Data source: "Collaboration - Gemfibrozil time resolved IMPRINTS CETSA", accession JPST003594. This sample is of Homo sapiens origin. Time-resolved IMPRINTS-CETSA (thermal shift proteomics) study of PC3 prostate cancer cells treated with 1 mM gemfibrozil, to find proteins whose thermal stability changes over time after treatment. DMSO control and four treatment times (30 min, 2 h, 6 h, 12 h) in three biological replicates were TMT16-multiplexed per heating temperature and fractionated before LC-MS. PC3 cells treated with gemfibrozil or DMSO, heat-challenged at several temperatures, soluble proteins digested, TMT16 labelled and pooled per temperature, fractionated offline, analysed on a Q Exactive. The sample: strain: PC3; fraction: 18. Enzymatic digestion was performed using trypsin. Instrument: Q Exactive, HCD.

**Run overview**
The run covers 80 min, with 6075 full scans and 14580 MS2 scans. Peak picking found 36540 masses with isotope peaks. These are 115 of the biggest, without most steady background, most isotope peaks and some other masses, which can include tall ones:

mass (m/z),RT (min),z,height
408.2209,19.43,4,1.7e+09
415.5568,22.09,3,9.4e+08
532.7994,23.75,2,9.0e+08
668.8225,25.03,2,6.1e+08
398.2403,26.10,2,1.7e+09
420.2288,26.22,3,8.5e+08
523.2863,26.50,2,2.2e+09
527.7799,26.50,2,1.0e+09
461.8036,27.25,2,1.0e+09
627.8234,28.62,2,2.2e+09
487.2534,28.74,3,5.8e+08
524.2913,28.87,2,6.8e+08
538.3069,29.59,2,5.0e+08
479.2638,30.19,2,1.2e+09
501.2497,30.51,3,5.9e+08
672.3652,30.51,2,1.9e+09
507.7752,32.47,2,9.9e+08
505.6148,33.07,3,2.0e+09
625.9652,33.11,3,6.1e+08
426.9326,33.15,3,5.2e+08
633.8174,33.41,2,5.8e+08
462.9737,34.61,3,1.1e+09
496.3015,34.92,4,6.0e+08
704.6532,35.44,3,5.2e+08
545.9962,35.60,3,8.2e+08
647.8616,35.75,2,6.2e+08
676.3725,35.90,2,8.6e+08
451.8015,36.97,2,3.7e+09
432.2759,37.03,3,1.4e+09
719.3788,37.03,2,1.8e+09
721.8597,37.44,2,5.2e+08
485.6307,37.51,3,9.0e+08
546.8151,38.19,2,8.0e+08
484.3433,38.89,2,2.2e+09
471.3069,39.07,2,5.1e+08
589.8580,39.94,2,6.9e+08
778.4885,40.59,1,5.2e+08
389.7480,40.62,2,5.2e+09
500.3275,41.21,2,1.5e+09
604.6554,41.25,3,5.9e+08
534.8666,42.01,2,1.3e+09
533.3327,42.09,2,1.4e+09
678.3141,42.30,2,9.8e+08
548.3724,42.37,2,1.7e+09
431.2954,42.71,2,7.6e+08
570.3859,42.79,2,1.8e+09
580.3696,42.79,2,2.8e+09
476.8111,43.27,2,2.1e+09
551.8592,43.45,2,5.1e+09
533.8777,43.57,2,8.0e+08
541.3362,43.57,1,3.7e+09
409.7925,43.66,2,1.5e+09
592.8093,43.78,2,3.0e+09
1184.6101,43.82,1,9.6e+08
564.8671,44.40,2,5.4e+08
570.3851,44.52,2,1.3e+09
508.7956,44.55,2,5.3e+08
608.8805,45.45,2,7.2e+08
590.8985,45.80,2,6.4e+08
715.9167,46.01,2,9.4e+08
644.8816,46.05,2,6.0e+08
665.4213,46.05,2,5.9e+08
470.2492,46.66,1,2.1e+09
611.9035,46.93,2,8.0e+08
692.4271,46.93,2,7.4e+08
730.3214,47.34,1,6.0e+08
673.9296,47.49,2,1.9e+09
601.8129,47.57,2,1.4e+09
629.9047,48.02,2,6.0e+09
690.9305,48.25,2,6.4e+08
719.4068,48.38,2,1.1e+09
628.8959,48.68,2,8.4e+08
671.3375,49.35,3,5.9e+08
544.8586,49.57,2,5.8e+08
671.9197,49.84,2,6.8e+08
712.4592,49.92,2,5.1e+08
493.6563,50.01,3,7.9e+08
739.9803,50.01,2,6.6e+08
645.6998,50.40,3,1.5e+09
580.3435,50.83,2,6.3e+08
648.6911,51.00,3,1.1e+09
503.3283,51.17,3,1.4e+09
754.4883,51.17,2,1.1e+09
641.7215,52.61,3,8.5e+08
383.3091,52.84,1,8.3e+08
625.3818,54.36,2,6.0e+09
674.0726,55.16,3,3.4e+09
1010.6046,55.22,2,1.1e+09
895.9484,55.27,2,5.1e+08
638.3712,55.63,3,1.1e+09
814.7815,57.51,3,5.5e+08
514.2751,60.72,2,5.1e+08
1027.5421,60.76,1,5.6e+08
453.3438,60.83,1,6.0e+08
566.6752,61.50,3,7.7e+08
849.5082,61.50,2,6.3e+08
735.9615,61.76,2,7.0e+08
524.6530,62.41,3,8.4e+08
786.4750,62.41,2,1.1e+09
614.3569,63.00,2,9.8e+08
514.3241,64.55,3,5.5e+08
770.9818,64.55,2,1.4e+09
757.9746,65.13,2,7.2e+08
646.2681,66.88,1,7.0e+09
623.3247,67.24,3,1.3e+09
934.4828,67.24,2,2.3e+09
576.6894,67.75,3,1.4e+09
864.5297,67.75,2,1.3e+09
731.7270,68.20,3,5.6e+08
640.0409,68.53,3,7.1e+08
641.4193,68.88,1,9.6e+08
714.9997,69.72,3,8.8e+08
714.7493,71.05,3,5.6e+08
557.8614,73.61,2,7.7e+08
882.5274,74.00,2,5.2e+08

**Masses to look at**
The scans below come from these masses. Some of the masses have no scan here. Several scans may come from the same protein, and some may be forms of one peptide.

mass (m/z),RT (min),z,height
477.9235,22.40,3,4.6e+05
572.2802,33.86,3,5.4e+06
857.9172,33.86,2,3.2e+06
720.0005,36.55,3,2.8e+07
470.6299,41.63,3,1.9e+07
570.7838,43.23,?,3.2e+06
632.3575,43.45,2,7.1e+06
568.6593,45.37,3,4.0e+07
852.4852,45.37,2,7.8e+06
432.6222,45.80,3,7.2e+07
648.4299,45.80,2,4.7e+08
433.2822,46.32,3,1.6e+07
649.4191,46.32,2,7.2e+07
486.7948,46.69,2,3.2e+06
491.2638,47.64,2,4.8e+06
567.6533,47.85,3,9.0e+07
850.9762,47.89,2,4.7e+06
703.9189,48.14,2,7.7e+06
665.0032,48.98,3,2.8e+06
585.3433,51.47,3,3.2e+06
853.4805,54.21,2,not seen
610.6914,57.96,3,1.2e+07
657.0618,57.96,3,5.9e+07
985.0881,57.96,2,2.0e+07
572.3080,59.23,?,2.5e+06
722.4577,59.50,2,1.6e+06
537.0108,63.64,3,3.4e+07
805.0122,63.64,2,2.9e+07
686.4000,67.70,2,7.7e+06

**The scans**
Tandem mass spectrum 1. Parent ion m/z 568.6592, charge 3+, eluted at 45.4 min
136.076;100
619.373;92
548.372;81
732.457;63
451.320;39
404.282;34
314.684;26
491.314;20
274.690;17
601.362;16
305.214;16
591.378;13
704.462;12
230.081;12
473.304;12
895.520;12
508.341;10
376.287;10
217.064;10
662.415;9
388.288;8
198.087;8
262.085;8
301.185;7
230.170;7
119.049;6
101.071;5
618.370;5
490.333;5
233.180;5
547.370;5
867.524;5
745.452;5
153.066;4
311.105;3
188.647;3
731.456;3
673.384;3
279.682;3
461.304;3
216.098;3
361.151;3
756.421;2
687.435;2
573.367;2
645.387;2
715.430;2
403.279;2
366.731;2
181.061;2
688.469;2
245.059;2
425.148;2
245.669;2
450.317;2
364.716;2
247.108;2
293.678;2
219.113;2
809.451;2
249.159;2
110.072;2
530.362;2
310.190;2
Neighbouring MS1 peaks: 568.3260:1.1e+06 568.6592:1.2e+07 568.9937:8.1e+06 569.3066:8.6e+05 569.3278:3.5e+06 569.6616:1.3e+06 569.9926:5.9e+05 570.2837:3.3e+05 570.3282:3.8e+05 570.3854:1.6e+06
Annotation: 451.32 is y(1) +K(tmtpro), 548.37 is y(2) +P, 274.69 is y(2)++, 662.42 is y(3) +N, 809.45 is y(4) +M(ox), 404.28 is b(1) +(tmtpro)-V, 491.31 is b(2) +S, 619.37 is b(3) +Q, 732.46 is b(4) +L, 895.52 is b(5) +Y, 530.36 is y(2)-H2O, 645.39 is y(3)-NH3, 745.45 is y(4)-CH4SO, 473.30 is b(2)-H2O, 601.36 is b(3)-H2O, 715.43 is b(4)-NH3, 376.29 is a(1), 591.38 is a(3), 704.46 is a(4), 867.52 is a(5), 198.09 is int SQ-H2O, 216.10 is int SQ, 262.09 is int M(ox)N, 311.11 is int YM(ox), 425.15 is int YM(ox)N, 101.07 is imm Q, 136.08 is imm Y, 305.21 is cleaved tag
Top candidate: (tmtpro)-VSQLYM(ox)NPK(tmtpro) (secure, 99%)

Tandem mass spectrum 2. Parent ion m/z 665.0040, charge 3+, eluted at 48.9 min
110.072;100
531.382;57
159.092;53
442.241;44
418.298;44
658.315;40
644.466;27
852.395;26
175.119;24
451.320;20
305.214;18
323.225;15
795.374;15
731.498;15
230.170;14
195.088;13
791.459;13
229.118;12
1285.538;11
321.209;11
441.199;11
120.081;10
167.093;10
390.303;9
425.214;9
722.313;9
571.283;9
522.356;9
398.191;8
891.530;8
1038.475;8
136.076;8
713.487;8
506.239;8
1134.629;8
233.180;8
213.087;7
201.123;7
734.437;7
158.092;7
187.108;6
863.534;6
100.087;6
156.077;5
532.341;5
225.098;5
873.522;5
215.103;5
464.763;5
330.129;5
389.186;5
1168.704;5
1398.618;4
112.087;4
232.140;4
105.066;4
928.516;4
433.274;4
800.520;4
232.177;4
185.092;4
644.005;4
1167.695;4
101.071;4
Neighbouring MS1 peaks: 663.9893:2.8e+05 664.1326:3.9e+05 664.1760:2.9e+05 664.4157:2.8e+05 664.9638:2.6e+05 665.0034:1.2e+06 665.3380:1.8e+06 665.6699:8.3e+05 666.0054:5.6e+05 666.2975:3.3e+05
Annotation: 175.12 is y(1) +R, 506.24 is y(4) +PSM(ox), 722.31 is y(6) +SE, 418.30 is b(1) +(tmtpro)-L, 531.38 is b(2) +L, 644.47 is b(3) +I, 731.50 is b(4) +S, 891.53 is b(5) +C(cam), 1134.63 is b(7) +WG, 158.09 is y(1)-NH3, 442.24 is y(4)-CH4SO, 571.28 is y(5)-CH4SO, 658.32 is y(6)-CH4SO, 795.37 is y(7)-CH4SO, 852.40 is y(8)-CH4SO, 1038.48 is y(9)-CH4SO, 1285.54 is y(11)-CH4SO, 1398.62 is y(12)-CH4SO, 713.49 is b(4)-H2O, 873.52 is b(5)-H2O, 390.30 is a(1), 863.53 is a(5), 167.09 is int GH-CO, 185.09 is int PS, 195.09 is int GH, 201.12 is int IS, 225.10 is int HS, 110.07 is imm H, 112.09 is imm R-NH3, 159.09 is imm W, 305.21 is cleaved tag
Top candidate: (tmtpro)-LLISC(cam)WGHSEPSM(ox)R (secure, 99%)

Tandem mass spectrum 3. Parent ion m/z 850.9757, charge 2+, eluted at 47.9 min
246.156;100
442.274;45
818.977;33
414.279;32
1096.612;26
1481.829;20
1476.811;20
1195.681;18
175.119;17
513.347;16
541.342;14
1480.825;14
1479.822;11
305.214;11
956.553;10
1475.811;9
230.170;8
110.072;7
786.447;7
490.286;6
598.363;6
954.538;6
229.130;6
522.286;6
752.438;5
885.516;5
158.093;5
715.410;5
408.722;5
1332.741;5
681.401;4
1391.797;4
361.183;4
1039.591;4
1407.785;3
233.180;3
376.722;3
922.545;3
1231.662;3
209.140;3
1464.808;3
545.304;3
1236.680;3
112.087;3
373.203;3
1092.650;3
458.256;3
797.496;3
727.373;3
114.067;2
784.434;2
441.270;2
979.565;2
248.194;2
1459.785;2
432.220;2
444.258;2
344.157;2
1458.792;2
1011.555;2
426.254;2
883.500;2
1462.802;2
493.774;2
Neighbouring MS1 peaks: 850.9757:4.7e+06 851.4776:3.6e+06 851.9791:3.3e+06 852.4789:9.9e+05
Annotation: 175.12 is y(1) +R, 246.16 is y(2) +A, 361.18 is y(3) +D, 432.22 is y(4) +A, 545.30 is y(5) +L, 715.41 is y(7) +GL, 786.45 is y(8) +A, 885.52 is y(9) +V, 956.55 is y(10) +A, 442.27 is b(1) +(tmtpro)-H, 541.34 is b(2) +V, 598.36 is b(3) +G, 493.77 is b(7)++, 522.29 is b(8)++ +G, 158.09 is y(1)-NH3, 229.13 is y(2)-NH3, 344.16 is y(3)-NH3, 1039.59 is y(11)-CH4SO, 1096.61 is y(12)-CH4SO, 1195.68 is y(13)-CH4SO, 681.40 is b(4)-CH4SO, 752.44 is b(5)-CH4SO, 922.55 is b(7)-CH4SO, 979.57 is b(8)-CH4SO, 1092.65 is b(9)-CH4SO, 1391.80 is b(12)-CH4SO, 414.28 is a(1), 513.35 is a(2), 818.98 is parent-CH4SO++, 110.07 is imm H, 112.09 is imm R-NH3, 305.21 is cleaved tag
Top candidate: (tmtpro)-HVGM(ox)AVAGLLADAR (secure, 99%)

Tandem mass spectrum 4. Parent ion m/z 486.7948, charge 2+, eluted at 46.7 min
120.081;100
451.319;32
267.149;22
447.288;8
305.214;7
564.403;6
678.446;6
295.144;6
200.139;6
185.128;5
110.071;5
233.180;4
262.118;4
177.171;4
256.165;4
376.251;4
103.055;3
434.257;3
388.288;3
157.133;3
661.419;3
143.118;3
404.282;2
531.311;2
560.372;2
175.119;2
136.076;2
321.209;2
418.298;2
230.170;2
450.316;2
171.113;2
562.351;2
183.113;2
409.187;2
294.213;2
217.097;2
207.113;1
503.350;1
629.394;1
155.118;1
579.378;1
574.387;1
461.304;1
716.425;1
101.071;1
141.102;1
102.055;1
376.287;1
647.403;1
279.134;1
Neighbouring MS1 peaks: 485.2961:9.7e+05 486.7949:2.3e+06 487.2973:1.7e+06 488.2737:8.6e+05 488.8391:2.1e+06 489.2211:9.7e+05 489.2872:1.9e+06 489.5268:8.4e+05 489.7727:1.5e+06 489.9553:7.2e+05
Annotation: none
Top candidate: no confident match

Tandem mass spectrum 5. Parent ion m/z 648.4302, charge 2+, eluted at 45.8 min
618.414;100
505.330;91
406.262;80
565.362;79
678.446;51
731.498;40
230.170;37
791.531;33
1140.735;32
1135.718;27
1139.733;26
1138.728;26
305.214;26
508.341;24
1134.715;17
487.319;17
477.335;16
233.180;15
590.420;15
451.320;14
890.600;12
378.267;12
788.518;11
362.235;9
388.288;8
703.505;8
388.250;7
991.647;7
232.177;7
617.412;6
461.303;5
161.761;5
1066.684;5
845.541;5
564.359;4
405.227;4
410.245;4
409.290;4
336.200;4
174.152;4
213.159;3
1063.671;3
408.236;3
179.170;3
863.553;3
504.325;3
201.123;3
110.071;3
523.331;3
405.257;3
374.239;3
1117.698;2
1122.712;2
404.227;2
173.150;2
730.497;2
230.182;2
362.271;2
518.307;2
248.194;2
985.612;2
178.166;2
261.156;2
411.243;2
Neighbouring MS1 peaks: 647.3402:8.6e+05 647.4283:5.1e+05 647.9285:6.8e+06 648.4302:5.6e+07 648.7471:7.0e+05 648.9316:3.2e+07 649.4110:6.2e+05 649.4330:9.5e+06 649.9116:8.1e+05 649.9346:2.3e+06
Annotation: 451.32 is y(1) +K(tmtpro), 508.34 is y(2) +G, 565.36 is y(3) +G, 678.45 is y(4) +I, 791.53 is y(5) +I, 890.60 is y(6) +V, 406.26 is b(1) +(tmtpro)-T, 505.33 is b(2) +V, 618.41 is b(3) +I, 731.50 is b(4) +I, 788.52 is b(5) +G, 845.54 is b(6) +G, 487.32 is b(2)-H2O, 378.27 is a(1), 477.34 is a(2), 590.42 is a(3), 703.51 is a(4), 213.16 is int VI, 305.21 is cleaved tag
Top candidate: (tmtpro)-TVIIGGK(tmtpro) (probable, 95%)

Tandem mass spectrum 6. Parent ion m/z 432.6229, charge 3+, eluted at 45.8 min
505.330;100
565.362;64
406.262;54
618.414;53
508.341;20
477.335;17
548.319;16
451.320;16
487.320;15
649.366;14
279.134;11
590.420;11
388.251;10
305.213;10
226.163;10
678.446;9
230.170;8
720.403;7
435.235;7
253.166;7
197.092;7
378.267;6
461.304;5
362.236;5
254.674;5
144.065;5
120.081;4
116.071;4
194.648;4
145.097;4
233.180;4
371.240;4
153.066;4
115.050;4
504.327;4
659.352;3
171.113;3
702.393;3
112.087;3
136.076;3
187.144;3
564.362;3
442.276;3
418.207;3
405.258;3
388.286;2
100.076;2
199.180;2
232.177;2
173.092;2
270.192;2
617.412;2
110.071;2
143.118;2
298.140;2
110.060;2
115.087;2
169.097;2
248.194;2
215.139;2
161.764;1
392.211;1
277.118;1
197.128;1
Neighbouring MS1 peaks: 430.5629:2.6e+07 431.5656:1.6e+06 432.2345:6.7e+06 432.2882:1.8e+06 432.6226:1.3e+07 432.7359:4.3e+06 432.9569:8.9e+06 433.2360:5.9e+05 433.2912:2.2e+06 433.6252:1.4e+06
Same neutral mass as scan 5, at another charge and at about the same time. Recurring here: scan 5's b(1), b(2), b(3), y(1), y(2), y(3) and y(4).
Annotation: 451.32 is y(1) +K(tmtpro), 226.16 is y(1)++, 508.34 is y(2) +G, 254.67 is y(2)++, 565.36 is y(3) +G, 678.45 is y(4) +I, 406.26 is b(1) +(tmtpro)-T, 505.33 is b(2) +V, 618.41 is b(3) +I, 487.32 is b(2)-H2O, 378.27 is a(1), 477.34 is a(2), 590.42 is a(3), 115.05 is int GG, 143.12 is int IG-CO, 171.11 is int IG, 305.21 is cleaved tag
Top candidate: (tmtpro)-TVIIGGK(tmtpro) (probable, 95%)

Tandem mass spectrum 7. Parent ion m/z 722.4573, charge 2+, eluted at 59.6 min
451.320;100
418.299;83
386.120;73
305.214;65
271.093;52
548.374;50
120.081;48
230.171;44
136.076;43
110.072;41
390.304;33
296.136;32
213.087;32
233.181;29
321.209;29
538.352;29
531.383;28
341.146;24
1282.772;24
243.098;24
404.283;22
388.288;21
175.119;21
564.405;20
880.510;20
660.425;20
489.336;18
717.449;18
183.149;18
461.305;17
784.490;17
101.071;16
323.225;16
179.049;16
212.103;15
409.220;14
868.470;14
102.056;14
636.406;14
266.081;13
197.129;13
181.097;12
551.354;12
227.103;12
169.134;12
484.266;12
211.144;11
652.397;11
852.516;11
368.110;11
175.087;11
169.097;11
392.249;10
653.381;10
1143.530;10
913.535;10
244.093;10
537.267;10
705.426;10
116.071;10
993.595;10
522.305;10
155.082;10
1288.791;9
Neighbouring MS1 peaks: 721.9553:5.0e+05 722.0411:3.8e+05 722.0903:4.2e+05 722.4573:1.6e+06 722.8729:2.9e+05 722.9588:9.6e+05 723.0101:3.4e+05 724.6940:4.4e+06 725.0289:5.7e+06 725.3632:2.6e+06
Annotation: 451.32 is y(1) +K(tmtpro), 564.41 is y(2) +L, 784.49 is y(4) +GY, 913.54 is y(5) +E, 418.30 is b(1) +(tmtpro)-L, 531.38 is b(2) +L, 660.43 is b(3) +E, 717.45 is b(4) +G, 880.51 is b(5) +Y, 993.60 is b(6) +L, 390.30 is a(1), 852.52 is a(5), 102.06 is imm E, 136.08 is imm Y, 305.21 is cleaved tag
Top candidate: (tmtpro)-LLEGYLK(tmtpro) (secure, 99%)

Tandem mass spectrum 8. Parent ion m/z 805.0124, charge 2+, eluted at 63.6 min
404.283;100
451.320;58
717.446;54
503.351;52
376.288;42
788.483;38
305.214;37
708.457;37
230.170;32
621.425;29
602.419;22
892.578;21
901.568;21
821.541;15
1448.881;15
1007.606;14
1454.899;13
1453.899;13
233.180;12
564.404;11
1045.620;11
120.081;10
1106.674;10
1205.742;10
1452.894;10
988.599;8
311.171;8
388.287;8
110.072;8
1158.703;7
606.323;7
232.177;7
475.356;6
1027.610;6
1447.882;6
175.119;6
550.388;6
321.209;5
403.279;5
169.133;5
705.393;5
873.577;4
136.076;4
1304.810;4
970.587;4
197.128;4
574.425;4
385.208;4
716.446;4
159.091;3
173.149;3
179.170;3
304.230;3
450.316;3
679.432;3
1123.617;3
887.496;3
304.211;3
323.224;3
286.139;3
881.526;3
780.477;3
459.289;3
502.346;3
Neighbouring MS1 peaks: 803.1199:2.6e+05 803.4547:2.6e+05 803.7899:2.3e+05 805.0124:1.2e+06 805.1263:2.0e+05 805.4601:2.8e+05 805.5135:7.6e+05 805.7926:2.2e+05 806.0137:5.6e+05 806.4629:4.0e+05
Annotation: 451.32 is y(1) +K(tmtpro), 564.40 is y(2) +L, 621.43 is y(3) +G, 708.46 is y(4) +S, 821.54 is y(5) +L, 892.58 is y(6) +A, 1007.61 is y(7) +D, 1106.67 is y(8) +V, 1205.74 is y(9) +V, 404.28 is b(1) +(tmtpro)-V, 503.35 is b(2) +V, 602.42 is b(3) +V, 717.45 is b(4) +D, 788.48 is b(5) +A, 901.57 is b(6) +L, 988.60 is b(7) +S, 1045.62 is b(8) +G, 1158.70 is b(9) +L, 970.59 is b(7)-H2O, 1027.61 is b(8)-H2O, 376.29 is a(1), 475.36 is a(2), 574.43 is a(3), 873.58 is a(6), 286.14 is int VDA, 385.21 is int VVDA, 305.21 is cleaved tag
Top candidate: (tmtpro)-VVVDALSGLK(tmtpro) (secure, 99%)

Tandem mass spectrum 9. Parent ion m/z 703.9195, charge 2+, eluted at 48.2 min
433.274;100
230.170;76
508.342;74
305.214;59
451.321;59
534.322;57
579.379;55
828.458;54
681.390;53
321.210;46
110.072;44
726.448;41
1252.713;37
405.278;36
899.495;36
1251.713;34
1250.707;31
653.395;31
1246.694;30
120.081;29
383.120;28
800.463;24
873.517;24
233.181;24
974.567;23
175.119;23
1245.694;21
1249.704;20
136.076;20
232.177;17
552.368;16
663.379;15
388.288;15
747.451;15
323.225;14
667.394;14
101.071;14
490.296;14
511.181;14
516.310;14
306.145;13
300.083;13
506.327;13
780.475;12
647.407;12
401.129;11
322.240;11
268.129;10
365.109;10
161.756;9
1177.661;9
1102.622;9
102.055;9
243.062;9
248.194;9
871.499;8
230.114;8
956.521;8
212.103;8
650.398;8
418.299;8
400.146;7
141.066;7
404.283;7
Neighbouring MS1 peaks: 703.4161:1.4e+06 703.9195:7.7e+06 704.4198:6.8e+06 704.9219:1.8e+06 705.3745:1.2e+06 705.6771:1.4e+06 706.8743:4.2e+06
Annotation: 451.32 is y(1) +K(tmtpro), 508.34 is y(2) +G, 579.38 is y(3) +A, 726.45 is y(4) +F, 873.52 is y(5) +F, 974.57 is y(6) +T, 433.27 is b(1) +(tmtpro)-Q, 534.32 is b(2) +T, 681.39 is b(3) +F, 828.46 is b(4) +F, 899.50 is b(5) +A, 956.52 is b(6) +G, 516.31 is b(2)-H2O, 663.38 is b(3)-H2O, 405.28 is a(1), 506.33 is a(2), 653.40 is a(3), 800.46 is a(4), 871.50 is a(5), 101.07 is imm Q, 120.08 is imm F, 305.21 is cleaved tag
Top candidate: (tmtpro)-QTFFAGK(tmtpro) (secure, 99%)

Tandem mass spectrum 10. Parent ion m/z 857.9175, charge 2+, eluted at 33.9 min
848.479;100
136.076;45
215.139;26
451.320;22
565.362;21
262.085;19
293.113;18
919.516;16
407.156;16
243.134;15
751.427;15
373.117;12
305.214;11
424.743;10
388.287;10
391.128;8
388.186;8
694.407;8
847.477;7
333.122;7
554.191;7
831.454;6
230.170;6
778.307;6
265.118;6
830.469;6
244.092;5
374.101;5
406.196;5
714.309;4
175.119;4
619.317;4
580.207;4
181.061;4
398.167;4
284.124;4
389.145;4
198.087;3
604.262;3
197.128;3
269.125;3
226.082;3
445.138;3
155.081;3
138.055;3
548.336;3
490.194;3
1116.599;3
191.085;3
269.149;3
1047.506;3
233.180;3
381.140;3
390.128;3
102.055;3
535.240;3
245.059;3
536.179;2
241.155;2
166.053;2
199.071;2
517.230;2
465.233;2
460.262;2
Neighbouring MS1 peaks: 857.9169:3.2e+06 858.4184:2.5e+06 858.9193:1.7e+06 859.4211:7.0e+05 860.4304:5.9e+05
Annotation: 451.32 is y(1) +K(tmtpro), 565.36 is y(2) +N, 694.41 is y(3) +E, 751.43 is y(4) +G, 848.48 is y(5) +P, 919.52 is y(6) +A, 460.26 is y(6)++, 243.13 is b(2) +EI, 406.20 is b(3) +Y, 535.24 is b(4) +E, 548.34 is y(2)-NH3, 830.47 is y(5)-H2O, 831.45 is y(5)-NH3, 1116.60 is y(8)-CH4SO, 388.19 is b(3)-H2O, 517.23 is b(4)-H2O, 778.31 is b(6)-H2O, 102.06 is a(1), 215.14 is a(2), 155.08 is int PG, 226.08 is int EN-H2O, 244.09 is int EN, 262.09 is int NM(ox), 265.12 is int YE-CO, 284.12 is int PGE, 293.11 is int YE, 333.12 is int NM(ox)A, 373.12 is int ENM(ox)-H2O, 389.15 is int YEN-H2O, 391.13 is int ENM(ox), 398.17 is int PGEN, 407.16 is int YEN, 554.19 is int YENM(ox), 136.08 is imm Y, 305.21 is cleaved tag
Top candidate: EIYENM(ox)APGENK(tmtpro) (secure, 99%)

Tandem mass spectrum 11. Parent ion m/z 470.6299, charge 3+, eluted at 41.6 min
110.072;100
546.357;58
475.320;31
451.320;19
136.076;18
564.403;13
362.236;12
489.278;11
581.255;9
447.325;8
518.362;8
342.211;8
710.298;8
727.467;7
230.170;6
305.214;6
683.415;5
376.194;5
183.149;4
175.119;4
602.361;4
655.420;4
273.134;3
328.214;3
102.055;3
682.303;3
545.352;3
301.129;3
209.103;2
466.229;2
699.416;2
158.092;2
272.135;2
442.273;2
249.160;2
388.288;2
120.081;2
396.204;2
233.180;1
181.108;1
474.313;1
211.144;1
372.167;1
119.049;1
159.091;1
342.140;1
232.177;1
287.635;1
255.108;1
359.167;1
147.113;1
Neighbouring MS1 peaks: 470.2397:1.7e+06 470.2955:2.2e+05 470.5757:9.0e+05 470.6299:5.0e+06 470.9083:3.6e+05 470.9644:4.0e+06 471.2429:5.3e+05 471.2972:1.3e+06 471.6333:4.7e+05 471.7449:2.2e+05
Annotation: 451.32 is y(1) +K(tmtpro), 564.40 is y(2) +L, 727.47 is y(3) +Y, 362.24 is b(1) +(tmtpro)-G, 475.32 is b(2) +L, 546.36 is b(3) +A, 683.42 is b(4) +H, 342.21 is b(4)++, 447.33 is a(2), 518.36 is a(3), 655.42 is a(4), 181.11 is int AH-CO, 209.10 is int AH, 273.13 is int HY-CO, 301.13 is int HY, 372.17 is int AHY, 110.07 is imm H, 136.08 is imm Y, 305.21 is cleaved tag
Top candidate: (tmtpro)-GLAHYLK(tmtpro) (secure, 99%)

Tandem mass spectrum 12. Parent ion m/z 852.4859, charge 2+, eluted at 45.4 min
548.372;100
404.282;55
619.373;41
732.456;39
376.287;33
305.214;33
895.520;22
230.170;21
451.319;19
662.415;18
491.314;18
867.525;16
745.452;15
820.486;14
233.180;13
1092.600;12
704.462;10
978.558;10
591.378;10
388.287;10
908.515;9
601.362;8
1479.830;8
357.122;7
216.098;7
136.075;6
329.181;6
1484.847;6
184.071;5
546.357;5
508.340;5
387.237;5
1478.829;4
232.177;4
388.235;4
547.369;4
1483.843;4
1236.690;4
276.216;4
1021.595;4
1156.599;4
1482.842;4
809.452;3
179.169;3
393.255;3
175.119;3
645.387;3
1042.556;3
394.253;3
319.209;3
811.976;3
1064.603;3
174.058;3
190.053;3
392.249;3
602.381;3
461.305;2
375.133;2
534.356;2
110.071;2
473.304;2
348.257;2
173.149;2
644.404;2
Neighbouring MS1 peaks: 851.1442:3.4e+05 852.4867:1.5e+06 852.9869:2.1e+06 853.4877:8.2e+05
Same neutral mass as scan 1, at another charge and at about the same time. Recurring here: that scan's b(2), b(3), b(4), b(5), y(1), y(2), y(3) and y(4).
Annotation: 451.32 is y(1) +K(tmtpro), 548.37 is y(2) +P, 662.42 is y(3) +N, 809.45 is y(4) +M(ox), 404.28 is b(1) +(tmtpro)-V, 491.31 is b(2) +S, 619.37 is b(3) +Q, 732.46 is b(4) +L, 895.52 is b(5) +Y, 1042.56 is b(6) +M(ox), 1156.60 is b(7) +N, 644.40 is y(3)-H2O, 645.39 is y(3)-NH3, 745.45 is y(4)-CH4SO, 908.52 is y(5)-CH4SO, 1021.60 is y(6)-CH4SO, 1236.69 is y(8)-CH4SO, 473.30 is b(2)-H2O, 601.36 is b(3)-H2O, 978.56 is b(6)-CH4SO, 1092.60 is b(7)-CH4SO, 376.29 is a(1), 591.38 is a(3), 704.46 is a(4), 867.53 is a(5), 820.49 is parent-CH4SO++, 216.10 is int SQ, 329.18 is int SQL, 136.08 is imm Y, 305.21 is cleaved tag
Top candidate: (tmtpro)-VSQLYM(ox)NPK(tmtpro) (secure, 99%)

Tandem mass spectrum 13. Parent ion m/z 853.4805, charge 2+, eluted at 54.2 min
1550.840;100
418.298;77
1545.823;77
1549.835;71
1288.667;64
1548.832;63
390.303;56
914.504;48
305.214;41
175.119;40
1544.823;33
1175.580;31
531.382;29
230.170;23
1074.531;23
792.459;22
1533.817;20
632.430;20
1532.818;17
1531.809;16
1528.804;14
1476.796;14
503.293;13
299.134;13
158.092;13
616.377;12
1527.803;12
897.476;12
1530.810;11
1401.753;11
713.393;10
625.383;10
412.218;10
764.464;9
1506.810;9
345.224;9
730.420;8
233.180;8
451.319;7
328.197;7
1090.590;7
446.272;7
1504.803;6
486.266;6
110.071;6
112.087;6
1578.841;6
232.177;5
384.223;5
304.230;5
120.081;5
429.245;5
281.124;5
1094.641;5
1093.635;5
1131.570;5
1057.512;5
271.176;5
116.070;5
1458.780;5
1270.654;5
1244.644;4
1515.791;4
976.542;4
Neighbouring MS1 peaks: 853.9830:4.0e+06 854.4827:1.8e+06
Annotation: 175.12 is y(1) +R, 345.22 is y(3) +GL, 446.27 is y(4) +T, 503.29 is y(5) +G, 616.38 is y(6) +L, 730.42 is y(7) +N, 914.50 is y(9) +PS, 1074.53 is y(10) +C(cam), 1175.58 is y(11) +T, 1288.67 is y(12) +L, 418.30 is b(1) +(tmtpro)-I, 531.38 is b(2) +L, 632.43 is b(3) +T, 792.46 is b(4) +C(cam), 976.54 is b(6) +PS, 1090.59 is b(7) +N, 158.09 is y(1)-NH3, 271.18 is y(2)-NH3, 328.20 is y(3)-NH3, 429.25 is y(4)-NH3, 486.27 is y(5)-NH3, 713.39 is y(7)-NH3, 897.48 is y(9)-NH3, 1057.51 is y(10)-NH3, 1270.65 is y(12)-H2O, 390.30 is a(1), 764.46 is a(4), 281.12 is int PSN-H2O, 299.13 is int PSN, 412.22 is int PSNL, 112.09 is imm R-NH3, 305.21 is cleaved tag
Top candidate: (tmtpro)-ILTC(cam)PSNLGTGLR (secure, 99%)

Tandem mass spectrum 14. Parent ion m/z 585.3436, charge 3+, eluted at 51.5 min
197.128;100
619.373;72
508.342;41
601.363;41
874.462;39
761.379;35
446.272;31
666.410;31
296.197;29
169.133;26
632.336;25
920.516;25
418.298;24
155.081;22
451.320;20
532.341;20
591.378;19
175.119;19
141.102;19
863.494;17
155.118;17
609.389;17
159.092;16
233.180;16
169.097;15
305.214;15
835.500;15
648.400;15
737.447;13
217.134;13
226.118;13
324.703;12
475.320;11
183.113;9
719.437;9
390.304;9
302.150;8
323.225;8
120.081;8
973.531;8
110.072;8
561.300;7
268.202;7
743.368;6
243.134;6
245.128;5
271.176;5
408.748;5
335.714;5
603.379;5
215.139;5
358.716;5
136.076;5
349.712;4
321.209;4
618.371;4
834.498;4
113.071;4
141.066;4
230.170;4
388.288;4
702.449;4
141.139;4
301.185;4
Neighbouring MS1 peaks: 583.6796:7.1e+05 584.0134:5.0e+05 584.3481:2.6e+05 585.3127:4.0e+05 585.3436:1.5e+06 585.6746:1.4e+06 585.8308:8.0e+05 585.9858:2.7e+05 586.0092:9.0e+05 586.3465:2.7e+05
Annotation: 451.32 is y(1) +K(tmtpro), 508.34 is y(2) +G, 609.39 is y(3) +T, 666.41 is y(4) +G, 737.45 is y(5) +A, 834.50 is y(6) +P, 418.30 is b(1) +(tmtpro)-L, 475.32 is b(2) +G, 532.34 is b(3) +G, 619.37 is b(4) +S, 863.49 is b(6) +PF, 920.52 is b(7) +G, 591.38 is y(3)-H2O, 296.20 is y(3)-H2O++, 648.40 is y(4)-H2O, 324.70 is y(4)-H2O++, 719.44 is y(5)-H2O, 408.75 is y(6)-H2O++, 601.36 is b(4)-H2O, 390.30 is a(1), 835.50 is a(6), 141.10 is int PA-CO, 155.08 is int GP, 169.10 is int PA, 217.13 is int PF-CO, 226.12 is int GPA, 245.13 is int PF, 302.15 is int PFG, 120.08 is imm F, 305.21 is cleaved tag
Top candidate: (tmtpro)-LGGSPFGPAGTGK(tmtpro) (secure, 99%)

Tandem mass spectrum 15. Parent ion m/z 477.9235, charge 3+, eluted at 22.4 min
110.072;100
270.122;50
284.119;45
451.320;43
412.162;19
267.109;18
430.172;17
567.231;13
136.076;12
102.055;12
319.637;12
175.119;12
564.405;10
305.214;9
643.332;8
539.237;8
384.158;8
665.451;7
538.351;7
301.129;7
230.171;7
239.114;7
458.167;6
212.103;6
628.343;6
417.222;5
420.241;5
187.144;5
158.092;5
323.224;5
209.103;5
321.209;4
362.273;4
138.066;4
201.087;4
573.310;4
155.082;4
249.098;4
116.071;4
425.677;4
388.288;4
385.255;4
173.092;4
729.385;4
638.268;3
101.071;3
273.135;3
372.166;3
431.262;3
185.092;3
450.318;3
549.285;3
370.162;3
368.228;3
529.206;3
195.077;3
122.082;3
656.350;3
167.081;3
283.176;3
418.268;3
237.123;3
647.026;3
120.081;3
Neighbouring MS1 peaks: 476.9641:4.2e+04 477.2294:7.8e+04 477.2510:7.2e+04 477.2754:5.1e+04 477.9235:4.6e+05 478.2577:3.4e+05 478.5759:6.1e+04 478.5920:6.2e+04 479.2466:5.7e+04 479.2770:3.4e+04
Annotation: none
Top candidate: no peptide assigned

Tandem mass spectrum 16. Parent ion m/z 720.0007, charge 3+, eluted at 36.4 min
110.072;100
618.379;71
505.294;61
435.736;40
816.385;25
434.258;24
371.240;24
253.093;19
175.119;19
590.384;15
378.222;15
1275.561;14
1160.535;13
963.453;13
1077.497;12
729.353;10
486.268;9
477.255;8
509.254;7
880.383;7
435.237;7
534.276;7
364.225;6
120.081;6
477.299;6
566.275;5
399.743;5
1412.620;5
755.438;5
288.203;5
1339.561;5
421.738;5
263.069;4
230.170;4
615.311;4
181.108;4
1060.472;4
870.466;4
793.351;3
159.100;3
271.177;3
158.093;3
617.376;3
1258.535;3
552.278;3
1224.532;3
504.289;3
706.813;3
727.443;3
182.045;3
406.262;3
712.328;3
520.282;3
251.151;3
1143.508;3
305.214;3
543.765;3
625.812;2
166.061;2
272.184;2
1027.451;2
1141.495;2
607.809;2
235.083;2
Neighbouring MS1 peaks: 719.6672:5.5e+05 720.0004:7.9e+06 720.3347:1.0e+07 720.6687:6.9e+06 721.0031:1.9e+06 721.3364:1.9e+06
Annotation: 175.12 is y(1) +R, 288.20 is y(2) +I, 435.24 is y(3) +M(ox), 793.35 is y(6) +NED, 880.38 is y(7) +S, 1027.45 is y(8) +F, 1141.50 is y(9) +N, 434.26 is b(1) +(tmtpro)-E, 505.29 is b(2) +A, 618.38 is b(3) +I, 755.44 is b(4) +H, 378.22 is b(4)++, 870.47 is b(5) +D, 435.74 is b(5)++, 509.25 is b(6)++ +M(ox), 566.28 is b(7)++ +N, 158.09 is y(1)-NH3, 271.18 is y(2)-NH3, 371.24 is y(3)-CH4SO, 486.27 is y(4)-CH4SO, 615.31 is y(5)-CH4SO, 729.35 is y(6)-CH4SO, 816.39 is y(7)-CH4SO, 963.45 is y(8)-CH4SO, 1077.50 is y(9)-CH4SO, 1224.53 is y(10)-CH4SO, 1339.56 is y(11)-CH4SO, 406.26 is a(1), 477.30 is a(2), 590.38 is a(3), 727.44 is a(4), 251.15 is int IH, 253.09 is int HD, 263.07 is int DM(ox), 110.07 is imm H, 120.08 is imm F, 305.21 is cleaved tag
Top candidate: (tmtpro)-EAIHDM(ox)NFSNEDM(ox)IR (secure, 99%)

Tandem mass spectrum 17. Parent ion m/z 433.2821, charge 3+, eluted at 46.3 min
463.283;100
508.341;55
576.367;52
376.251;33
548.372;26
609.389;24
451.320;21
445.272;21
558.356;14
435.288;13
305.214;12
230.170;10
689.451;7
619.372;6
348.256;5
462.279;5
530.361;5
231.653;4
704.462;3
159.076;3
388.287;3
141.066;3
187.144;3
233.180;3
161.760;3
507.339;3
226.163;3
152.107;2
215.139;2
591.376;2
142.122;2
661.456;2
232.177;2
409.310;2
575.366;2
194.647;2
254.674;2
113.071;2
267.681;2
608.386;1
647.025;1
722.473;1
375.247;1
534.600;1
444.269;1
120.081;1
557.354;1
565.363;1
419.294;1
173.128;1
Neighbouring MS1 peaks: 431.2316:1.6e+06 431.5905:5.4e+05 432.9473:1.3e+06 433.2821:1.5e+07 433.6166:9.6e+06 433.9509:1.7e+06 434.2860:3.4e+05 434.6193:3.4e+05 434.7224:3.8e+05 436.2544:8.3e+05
Annotation: 451.32 is y(1) +K(tmtpro), 226.16 is y(1)++, 508.34 is y(2) +G, 254.67 is y(2)++, 609.39 is y(3) +T, 722.47 is y(4) +L, 376.25 is b(1) +(tmtpro)-A, 463.28 is b(2) +S, 576.37 is b(3) +I, 689.45 is b(4) +L, 591.38 is y(3)-H2O, 704.46 is y(4)-H2O, 445.27 is b(2)-H2O, 558.36 is b(3)-H2O, 348.26 is a(1), 435.29 is a(2), 548.37 is a(3), 661.46 is a(4), 141.07 is int TG-H2O, 159.08 is int TG, 187.14 is int LT-CO, 215.14 is int LT, 305.21 is cleaved tag
Top candidate: (tmtpro)-ASILTGK(tmtpro) (secure, 98%)

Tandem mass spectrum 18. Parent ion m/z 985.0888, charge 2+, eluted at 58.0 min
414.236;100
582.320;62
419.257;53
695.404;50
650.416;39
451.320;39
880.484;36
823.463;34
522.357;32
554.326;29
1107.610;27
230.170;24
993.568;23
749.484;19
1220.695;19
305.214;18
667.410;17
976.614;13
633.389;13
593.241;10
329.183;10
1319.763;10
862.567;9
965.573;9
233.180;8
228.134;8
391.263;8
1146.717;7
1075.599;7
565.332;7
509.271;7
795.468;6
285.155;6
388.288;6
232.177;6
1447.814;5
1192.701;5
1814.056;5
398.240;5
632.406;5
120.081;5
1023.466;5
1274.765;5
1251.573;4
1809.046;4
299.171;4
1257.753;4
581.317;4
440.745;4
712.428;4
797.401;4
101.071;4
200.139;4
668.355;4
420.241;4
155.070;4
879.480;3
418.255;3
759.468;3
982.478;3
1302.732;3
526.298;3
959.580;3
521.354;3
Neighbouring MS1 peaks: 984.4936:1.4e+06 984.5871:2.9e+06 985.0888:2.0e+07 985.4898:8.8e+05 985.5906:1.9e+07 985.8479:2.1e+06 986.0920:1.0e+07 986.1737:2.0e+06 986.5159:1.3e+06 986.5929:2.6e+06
Annotation: 451.32 is y(1) +K(tmtpro), 522.36 is y(2) +A, 650.42 is y(3) +Q, 749.48 is y(4) +V, 862.57 is y(5) +L, 976.61 is y(6) +N, 1146.72 is y(8) +GI, 1274.77 is y(9) +Q, 419.26 is b(1) +(tmtpro)-N, 582.32 is b(2) +Y, 695.40 is b(3) +I, 823.46 is b(4) +Q, 880.48 is b(5) +G, 993.57 is b(6) +I, 1107.61 is b(7) +N, 1220.70 is b(8) +L, 1319.76 is b(9) +V, 1447.81 is b(10) +Q, 632.41 is y(3)-H2O, 633.39 is y(3)-NH3, 959.58 is y(6)-NH3, 1257.75 is y(9)-NH3, 1302.73 is b(9)-NH3, 391.26 is a(1), 554.33 is a(2), 667.41 is a(3), 795.47 is a(4), 965.57 is a(6), 1192.70 is a(8), 200.14 is int IN-CO, 228.13 is int IN, 285.16 is int GIN, 299.17 is int IQG, 398.24 is int GINL, 101.07 is imm Q, 305.21 is cleaved tag
Top candidate: (tmtpro)-NYIQGINLVQAK(tmtpro) (secure, 99%)
Further peaks fit a co-eluting peptide: (tmtpro)-ESFEGQM(ox)TEDNIEVGIC(cam)NEAGFR (3+, m/z 984.78): 668.36 is b(3), 797.40 is b(4), 982.48 is b(6), 1023.47 is y(9), 1251.57 is y(11)

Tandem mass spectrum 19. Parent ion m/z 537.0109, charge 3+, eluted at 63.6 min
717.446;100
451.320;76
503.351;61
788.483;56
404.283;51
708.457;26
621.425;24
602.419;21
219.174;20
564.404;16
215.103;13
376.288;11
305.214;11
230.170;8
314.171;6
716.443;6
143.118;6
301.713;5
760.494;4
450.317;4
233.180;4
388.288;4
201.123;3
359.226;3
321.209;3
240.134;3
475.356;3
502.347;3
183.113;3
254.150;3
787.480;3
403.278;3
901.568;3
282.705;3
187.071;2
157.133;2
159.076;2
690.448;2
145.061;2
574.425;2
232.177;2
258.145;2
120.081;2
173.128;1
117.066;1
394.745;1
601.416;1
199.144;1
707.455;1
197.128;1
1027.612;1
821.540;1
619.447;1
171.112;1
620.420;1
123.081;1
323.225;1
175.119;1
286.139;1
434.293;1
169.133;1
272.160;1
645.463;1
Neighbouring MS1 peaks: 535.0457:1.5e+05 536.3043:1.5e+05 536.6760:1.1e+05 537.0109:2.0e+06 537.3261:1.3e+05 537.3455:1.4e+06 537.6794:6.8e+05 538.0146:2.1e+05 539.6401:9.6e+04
The same neutral mass as scan 8, at another charge and at about the same time. Shared peaks include scan 8's b(4), b(5), b(6), y(1), y(2), y(3), y(4) and y(5).
Annotation: 451.32 is y(1) +K(tmtpro), 564.40 is y(2) +L, 282.71 is y(2)++, 621.43 is y(3) +G, 708.46 is y(4) +S, 821.54 is y(5) +L, 404.28 is b(1) +(tmtpro)-V, 503.35 is b(2) +V, 602.42 is b(3) +V, 717.45 is b(4) +D, 788.48 is b(5) +A, 901.57 is b(6) +L, 434.29 is y(1)-NH3, 690.45 is y(4)-H2O, 1027.61 is b(8)-H2O, 376.29 is a(1), 475.36 is a(2), 574.43 is a(3), 117.07 is int SG-CO, 143.12 is int GL-CO, 145.06 is int SG, 159.08 is int DA-CO, 171.11 is int GL, 173.13 is int LS-CO, 183.11 is int LS-H2O, 187.07 is int DA, 199.14 is int VV, 201.12 is int LS, 215.10 is int VD, 240.13 is int LSG-H2O, 254.15 is int ALS-H2O, 258.15 is int LSG, 272.16 is int ALS, 286.14 is int VDA, 314.17 is int VVD, 305.21 is cleaved tag
Top candidate: (tmtpro)-VVVDALSGLK(tmtpro) (secure, 99%)

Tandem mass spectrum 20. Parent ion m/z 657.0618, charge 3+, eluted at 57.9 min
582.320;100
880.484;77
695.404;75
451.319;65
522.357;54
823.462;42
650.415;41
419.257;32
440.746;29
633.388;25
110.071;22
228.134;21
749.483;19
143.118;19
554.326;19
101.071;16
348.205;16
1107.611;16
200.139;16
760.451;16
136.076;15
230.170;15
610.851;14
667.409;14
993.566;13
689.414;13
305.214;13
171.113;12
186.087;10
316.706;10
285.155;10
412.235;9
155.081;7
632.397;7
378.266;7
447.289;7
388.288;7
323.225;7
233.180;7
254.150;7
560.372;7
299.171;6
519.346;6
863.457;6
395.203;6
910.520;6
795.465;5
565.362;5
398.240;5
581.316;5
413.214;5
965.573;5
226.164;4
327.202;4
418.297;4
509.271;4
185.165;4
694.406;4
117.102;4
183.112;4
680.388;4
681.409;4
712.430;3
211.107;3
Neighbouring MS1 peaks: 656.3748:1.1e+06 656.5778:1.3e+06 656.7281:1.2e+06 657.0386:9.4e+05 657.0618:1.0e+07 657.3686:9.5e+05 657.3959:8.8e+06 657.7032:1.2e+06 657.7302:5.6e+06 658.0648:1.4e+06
The same neutral mass as scan 18, at another charge and at about the same time. Shared peaks include scan 18's b(4), b(5), b(6), b(7), y(1), y(2), y(3) and y(4).
Annotation: 451.32 is y(1) +K(tmtpro), 226.16 is y(1)++, 522.36 is y(2) +A, 650.42 is y(3) +Q, 749.48 is y(4) +V, 419.26 is b(1) +(tmtpro)-N, 582.32 is b(2) +Y, 695.40 is b(3) +I, 823.46 is b(4) +Q, 880.48 is b(5) +G, 993.57 is b(6) +I, 1107.61 is b(7) +N, 633.39 is y(3)-NH3, 863.46 is b(5)-NH3, 554.33 is a(2), 667.41 is a(3), 795.47 is a(4), 965.57 is a(6), 143.12 is int GI-CO, 171.11 is int GI, 186.09 is int QG, 200.14 is int IN-CO, 228.13 is int IN, 285.16 is int GIN, 299.17 is int IQG, 327.20 is int NLV, 398.24 is int GINL, 413.21 is int QGIN, 101.07 is imm Q, 136.08 is imm Y, 305.21 is cleaved tag
Top candidate: (tmtpro)-NYIQGINLVQAK(tmtpro) (secure, 99%)

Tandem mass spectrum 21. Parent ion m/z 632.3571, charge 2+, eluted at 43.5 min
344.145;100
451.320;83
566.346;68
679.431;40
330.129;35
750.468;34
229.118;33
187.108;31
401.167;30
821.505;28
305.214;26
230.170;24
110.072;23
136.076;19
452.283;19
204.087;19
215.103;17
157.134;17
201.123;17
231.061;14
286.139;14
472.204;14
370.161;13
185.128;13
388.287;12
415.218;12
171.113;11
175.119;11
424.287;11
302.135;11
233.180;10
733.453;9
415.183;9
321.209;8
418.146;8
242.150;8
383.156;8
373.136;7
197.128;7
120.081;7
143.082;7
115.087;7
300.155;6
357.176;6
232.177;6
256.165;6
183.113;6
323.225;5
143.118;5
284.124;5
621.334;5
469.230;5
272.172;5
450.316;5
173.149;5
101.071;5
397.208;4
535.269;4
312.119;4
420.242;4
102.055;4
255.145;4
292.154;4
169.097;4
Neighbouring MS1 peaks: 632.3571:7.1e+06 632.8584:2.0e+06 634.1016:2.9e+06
Annotation: 451.32 is y(1) +K(tmtpro), 566.35 is y(2) +D, 679.43 is y(3) +L, 750.47 is y(4) +A, 821.51 is y(5) +A, 229.12 is b(2) +ID, 344.15 is b(3) +D, 201.12 is a(2), 115.09 is int AA-CO, 143.08 is int AA, 143.12 is int VA-CO, 157.13 is int AL-CO, 171.11 is int VA, 185.13 is int AL, 187.11 is int DV-CO, 215.10 is int DV, 231.06 is int DD, 242.15 is int VAA, 256.17 is int AAL, 286.14 is int DVA, 300.16 is int ALD, 330.13 is int DDV, 357.18 is int DVAA, 401.17 is int DDVA, 305.21 is cleaved tag
Top candidate: IDDVAALDK(tmtpro) (secure, 99%)

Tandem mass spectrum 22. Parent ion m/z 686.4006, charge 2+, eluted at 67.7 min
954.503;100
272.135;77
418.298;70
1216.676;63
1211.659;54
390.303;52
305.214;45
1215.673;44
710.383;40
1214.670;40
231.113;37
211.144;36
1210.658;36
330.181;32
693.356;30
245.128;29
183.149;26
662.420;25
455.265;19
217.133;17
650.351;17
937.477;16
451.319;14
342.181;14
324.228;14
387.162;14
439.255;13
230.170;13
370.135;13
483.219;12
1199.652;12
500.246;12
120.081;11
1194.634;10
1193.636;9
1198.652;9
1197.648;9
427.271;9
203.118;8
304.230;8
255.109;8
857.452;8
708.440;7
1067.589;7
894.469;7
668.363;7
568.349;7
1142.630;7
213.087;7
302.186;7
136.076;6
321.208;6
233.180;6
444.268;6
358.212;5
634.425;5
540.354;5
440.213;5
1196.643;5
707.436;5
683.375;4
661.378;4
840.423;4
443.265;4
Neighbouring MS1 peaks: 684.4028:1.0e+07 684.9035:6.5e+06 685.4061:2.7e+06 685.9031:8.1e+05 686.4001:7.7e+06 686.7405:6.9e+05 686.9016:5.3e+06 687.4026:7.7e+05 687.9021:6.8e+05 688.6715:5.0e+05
Annotation: none
Top candidate: no peptide assigned

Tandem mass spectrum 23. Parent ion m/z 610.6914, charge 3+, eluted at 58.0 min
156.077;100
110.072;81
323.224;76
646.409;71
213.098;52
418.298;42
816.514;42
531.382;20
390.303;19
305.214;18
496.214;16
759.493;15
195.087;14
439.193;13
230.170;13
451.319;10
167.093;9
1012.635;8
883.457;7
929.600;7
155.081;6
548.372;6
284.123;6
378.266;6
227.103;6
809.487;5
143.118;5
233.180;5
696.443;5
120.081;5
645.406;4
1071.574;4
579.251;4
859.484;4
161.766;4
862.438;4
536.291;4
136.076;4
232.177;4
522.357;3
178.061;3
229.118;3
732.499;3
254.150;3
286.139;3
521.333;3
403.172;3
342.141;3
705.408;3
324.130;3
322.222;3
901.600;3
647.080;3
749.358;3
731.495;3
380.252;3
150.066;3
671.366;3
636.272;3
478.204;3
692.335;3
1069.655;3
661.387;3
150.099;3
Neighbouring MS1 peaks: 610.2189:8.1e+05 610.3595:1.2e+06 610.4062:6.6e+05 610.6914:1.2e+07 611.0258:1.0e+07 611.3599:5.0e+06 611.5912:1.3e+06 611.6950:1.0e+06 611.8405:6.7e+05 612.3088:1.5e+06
Annotation: 451.32 is y(1) +K(tmtpro), 522.36 is y(2) +A, 418.30 is b(1) +(tmtpro)-I, 531.38 is b(2) +L, 646.41 is b(3) +D, 390.30 is a(1), 305.21 is cleaved tag
Top candidate: (tmtpro)-ILDTERM(diox)LAK(tmtpro) (probable, 85%)

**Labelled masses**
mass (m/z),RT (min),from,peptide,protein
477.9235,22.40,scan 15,unknown,-
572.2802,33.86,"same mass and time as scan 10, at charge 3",EIYENM(ox)APGENK(tmtpro),PSMD2
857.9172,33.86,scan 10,EIYENM(ox)APGENK(tmtpro),PSMD2
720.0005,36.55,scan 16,(tmtpro)-EAIHDM(ox)NFSNEDM(ox)IR,TCEAL4 (or a close relative)
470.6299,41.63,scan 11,(tmtpro)-GLAHYLK(tmtpro),TCEAL4
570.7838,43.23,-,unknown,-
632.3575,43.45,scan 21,IDDVAALDK(tmtpro),PYGL
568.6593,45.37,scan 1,(tmtpro)-VSQLYM(ox)NPK(tmtpro),PYGL
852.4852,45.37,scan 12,(tmtpro)-VSQLYM(ox)NPK(tmtpro),PYGL
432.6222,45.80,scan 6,(tmtpro)-TVIIGGK(tmtpro),PYGL (or a close relative)
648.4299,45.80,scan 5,(tmtpro)-TVIIGGK(tmtpro),PYGL (or a close relative)
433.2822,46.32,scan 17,(tmtpro)-ASILTGK(tmtpro),GNS
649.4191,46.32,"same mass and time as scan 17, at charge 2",(tmtpro)-ASILTGK(tmtpro),GNS
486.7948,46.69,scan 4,unknown,-
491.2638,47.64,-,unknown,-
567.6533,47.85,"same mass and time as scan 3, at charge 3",(tmtpro)-HVGM(ox)AVAGLLADAR,PSMA3
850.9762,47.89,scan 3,(tmtpro)-HVGM(ox)AVAGLLADAR,PSMA3
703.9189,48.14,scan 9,(tmtpro)-QTFFAGK(tmtpro),GNS
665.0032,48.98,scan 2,(tmtpro)-LLISC(cam)WGHSEPSM(ox)R,PLD3
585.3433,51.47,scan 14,(tmtpro)-LGGSPFGPAGTGK(tmtpro),DYNC1H1
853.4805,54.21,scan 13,(tmtpro)-ILTC(cam)PSNLGTGLR,CKMT1A (or a close relative)
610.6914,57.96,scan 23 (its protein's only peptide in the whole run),(tmtpro)-ILDTERM(diox)LAK(tmtpro),CSTF1 (rests on one peptide)
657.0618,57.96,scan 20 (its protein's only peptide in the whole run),(tmtpro)-NYIQGINLVQAK(tmtpro),MRPL12 (rests on one peptide)
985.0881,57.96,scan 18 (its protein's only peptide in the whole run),(tmtpro)-NYIQGINLVQAK(tmtpro),MRPL12 (rests on one peptide)
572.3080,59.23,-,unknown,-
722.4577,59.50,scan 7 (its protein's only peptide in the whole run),(tmtpro)-LLEGYLK(tmtpro),CFAP36 (rests on one peptide)
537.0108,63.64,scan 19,(tmtpro)-VVVDALSGLK(tmtpro),CKMT1A
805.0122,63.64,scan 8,(tmtpro)-VVVDALSGLK(tmtpro),CKMT1A
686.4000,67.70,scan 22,unknown,-

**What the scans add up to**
- Scans 1, 5, 6, 12 and 21: 3 peptides of Glycogen phosphorylase, liver form (PYGL, P06737). These scans cover residues 603-609, 716-724 and 788-796 of its 847 residues. 1 of the peptides could also come from a close relative.
- Scans 8, 13 and 19: 2 peptides of Creatine kinase U-type, mitochondrial (CKMT1A, P12532). These scans cover residues 190-199 and 313-325 of its 417 residues. 1 of the peptides could also come from a close relative.
- Scans 9 and 17: 2 peptides of N-acetylglucosamine-6-sulfatase (GNS, P15586). These scans cover residues 96-102 and 143-149 of its 552 residues.
- Scans 11 and 16: 2 peptides of Transcription elongation factor A protein-like 4 (TCEAL4, Q96EI5). These scans cover residues 133-139 and 143-157 of its 215 residues. 1 of the peptides could also come from a close relative.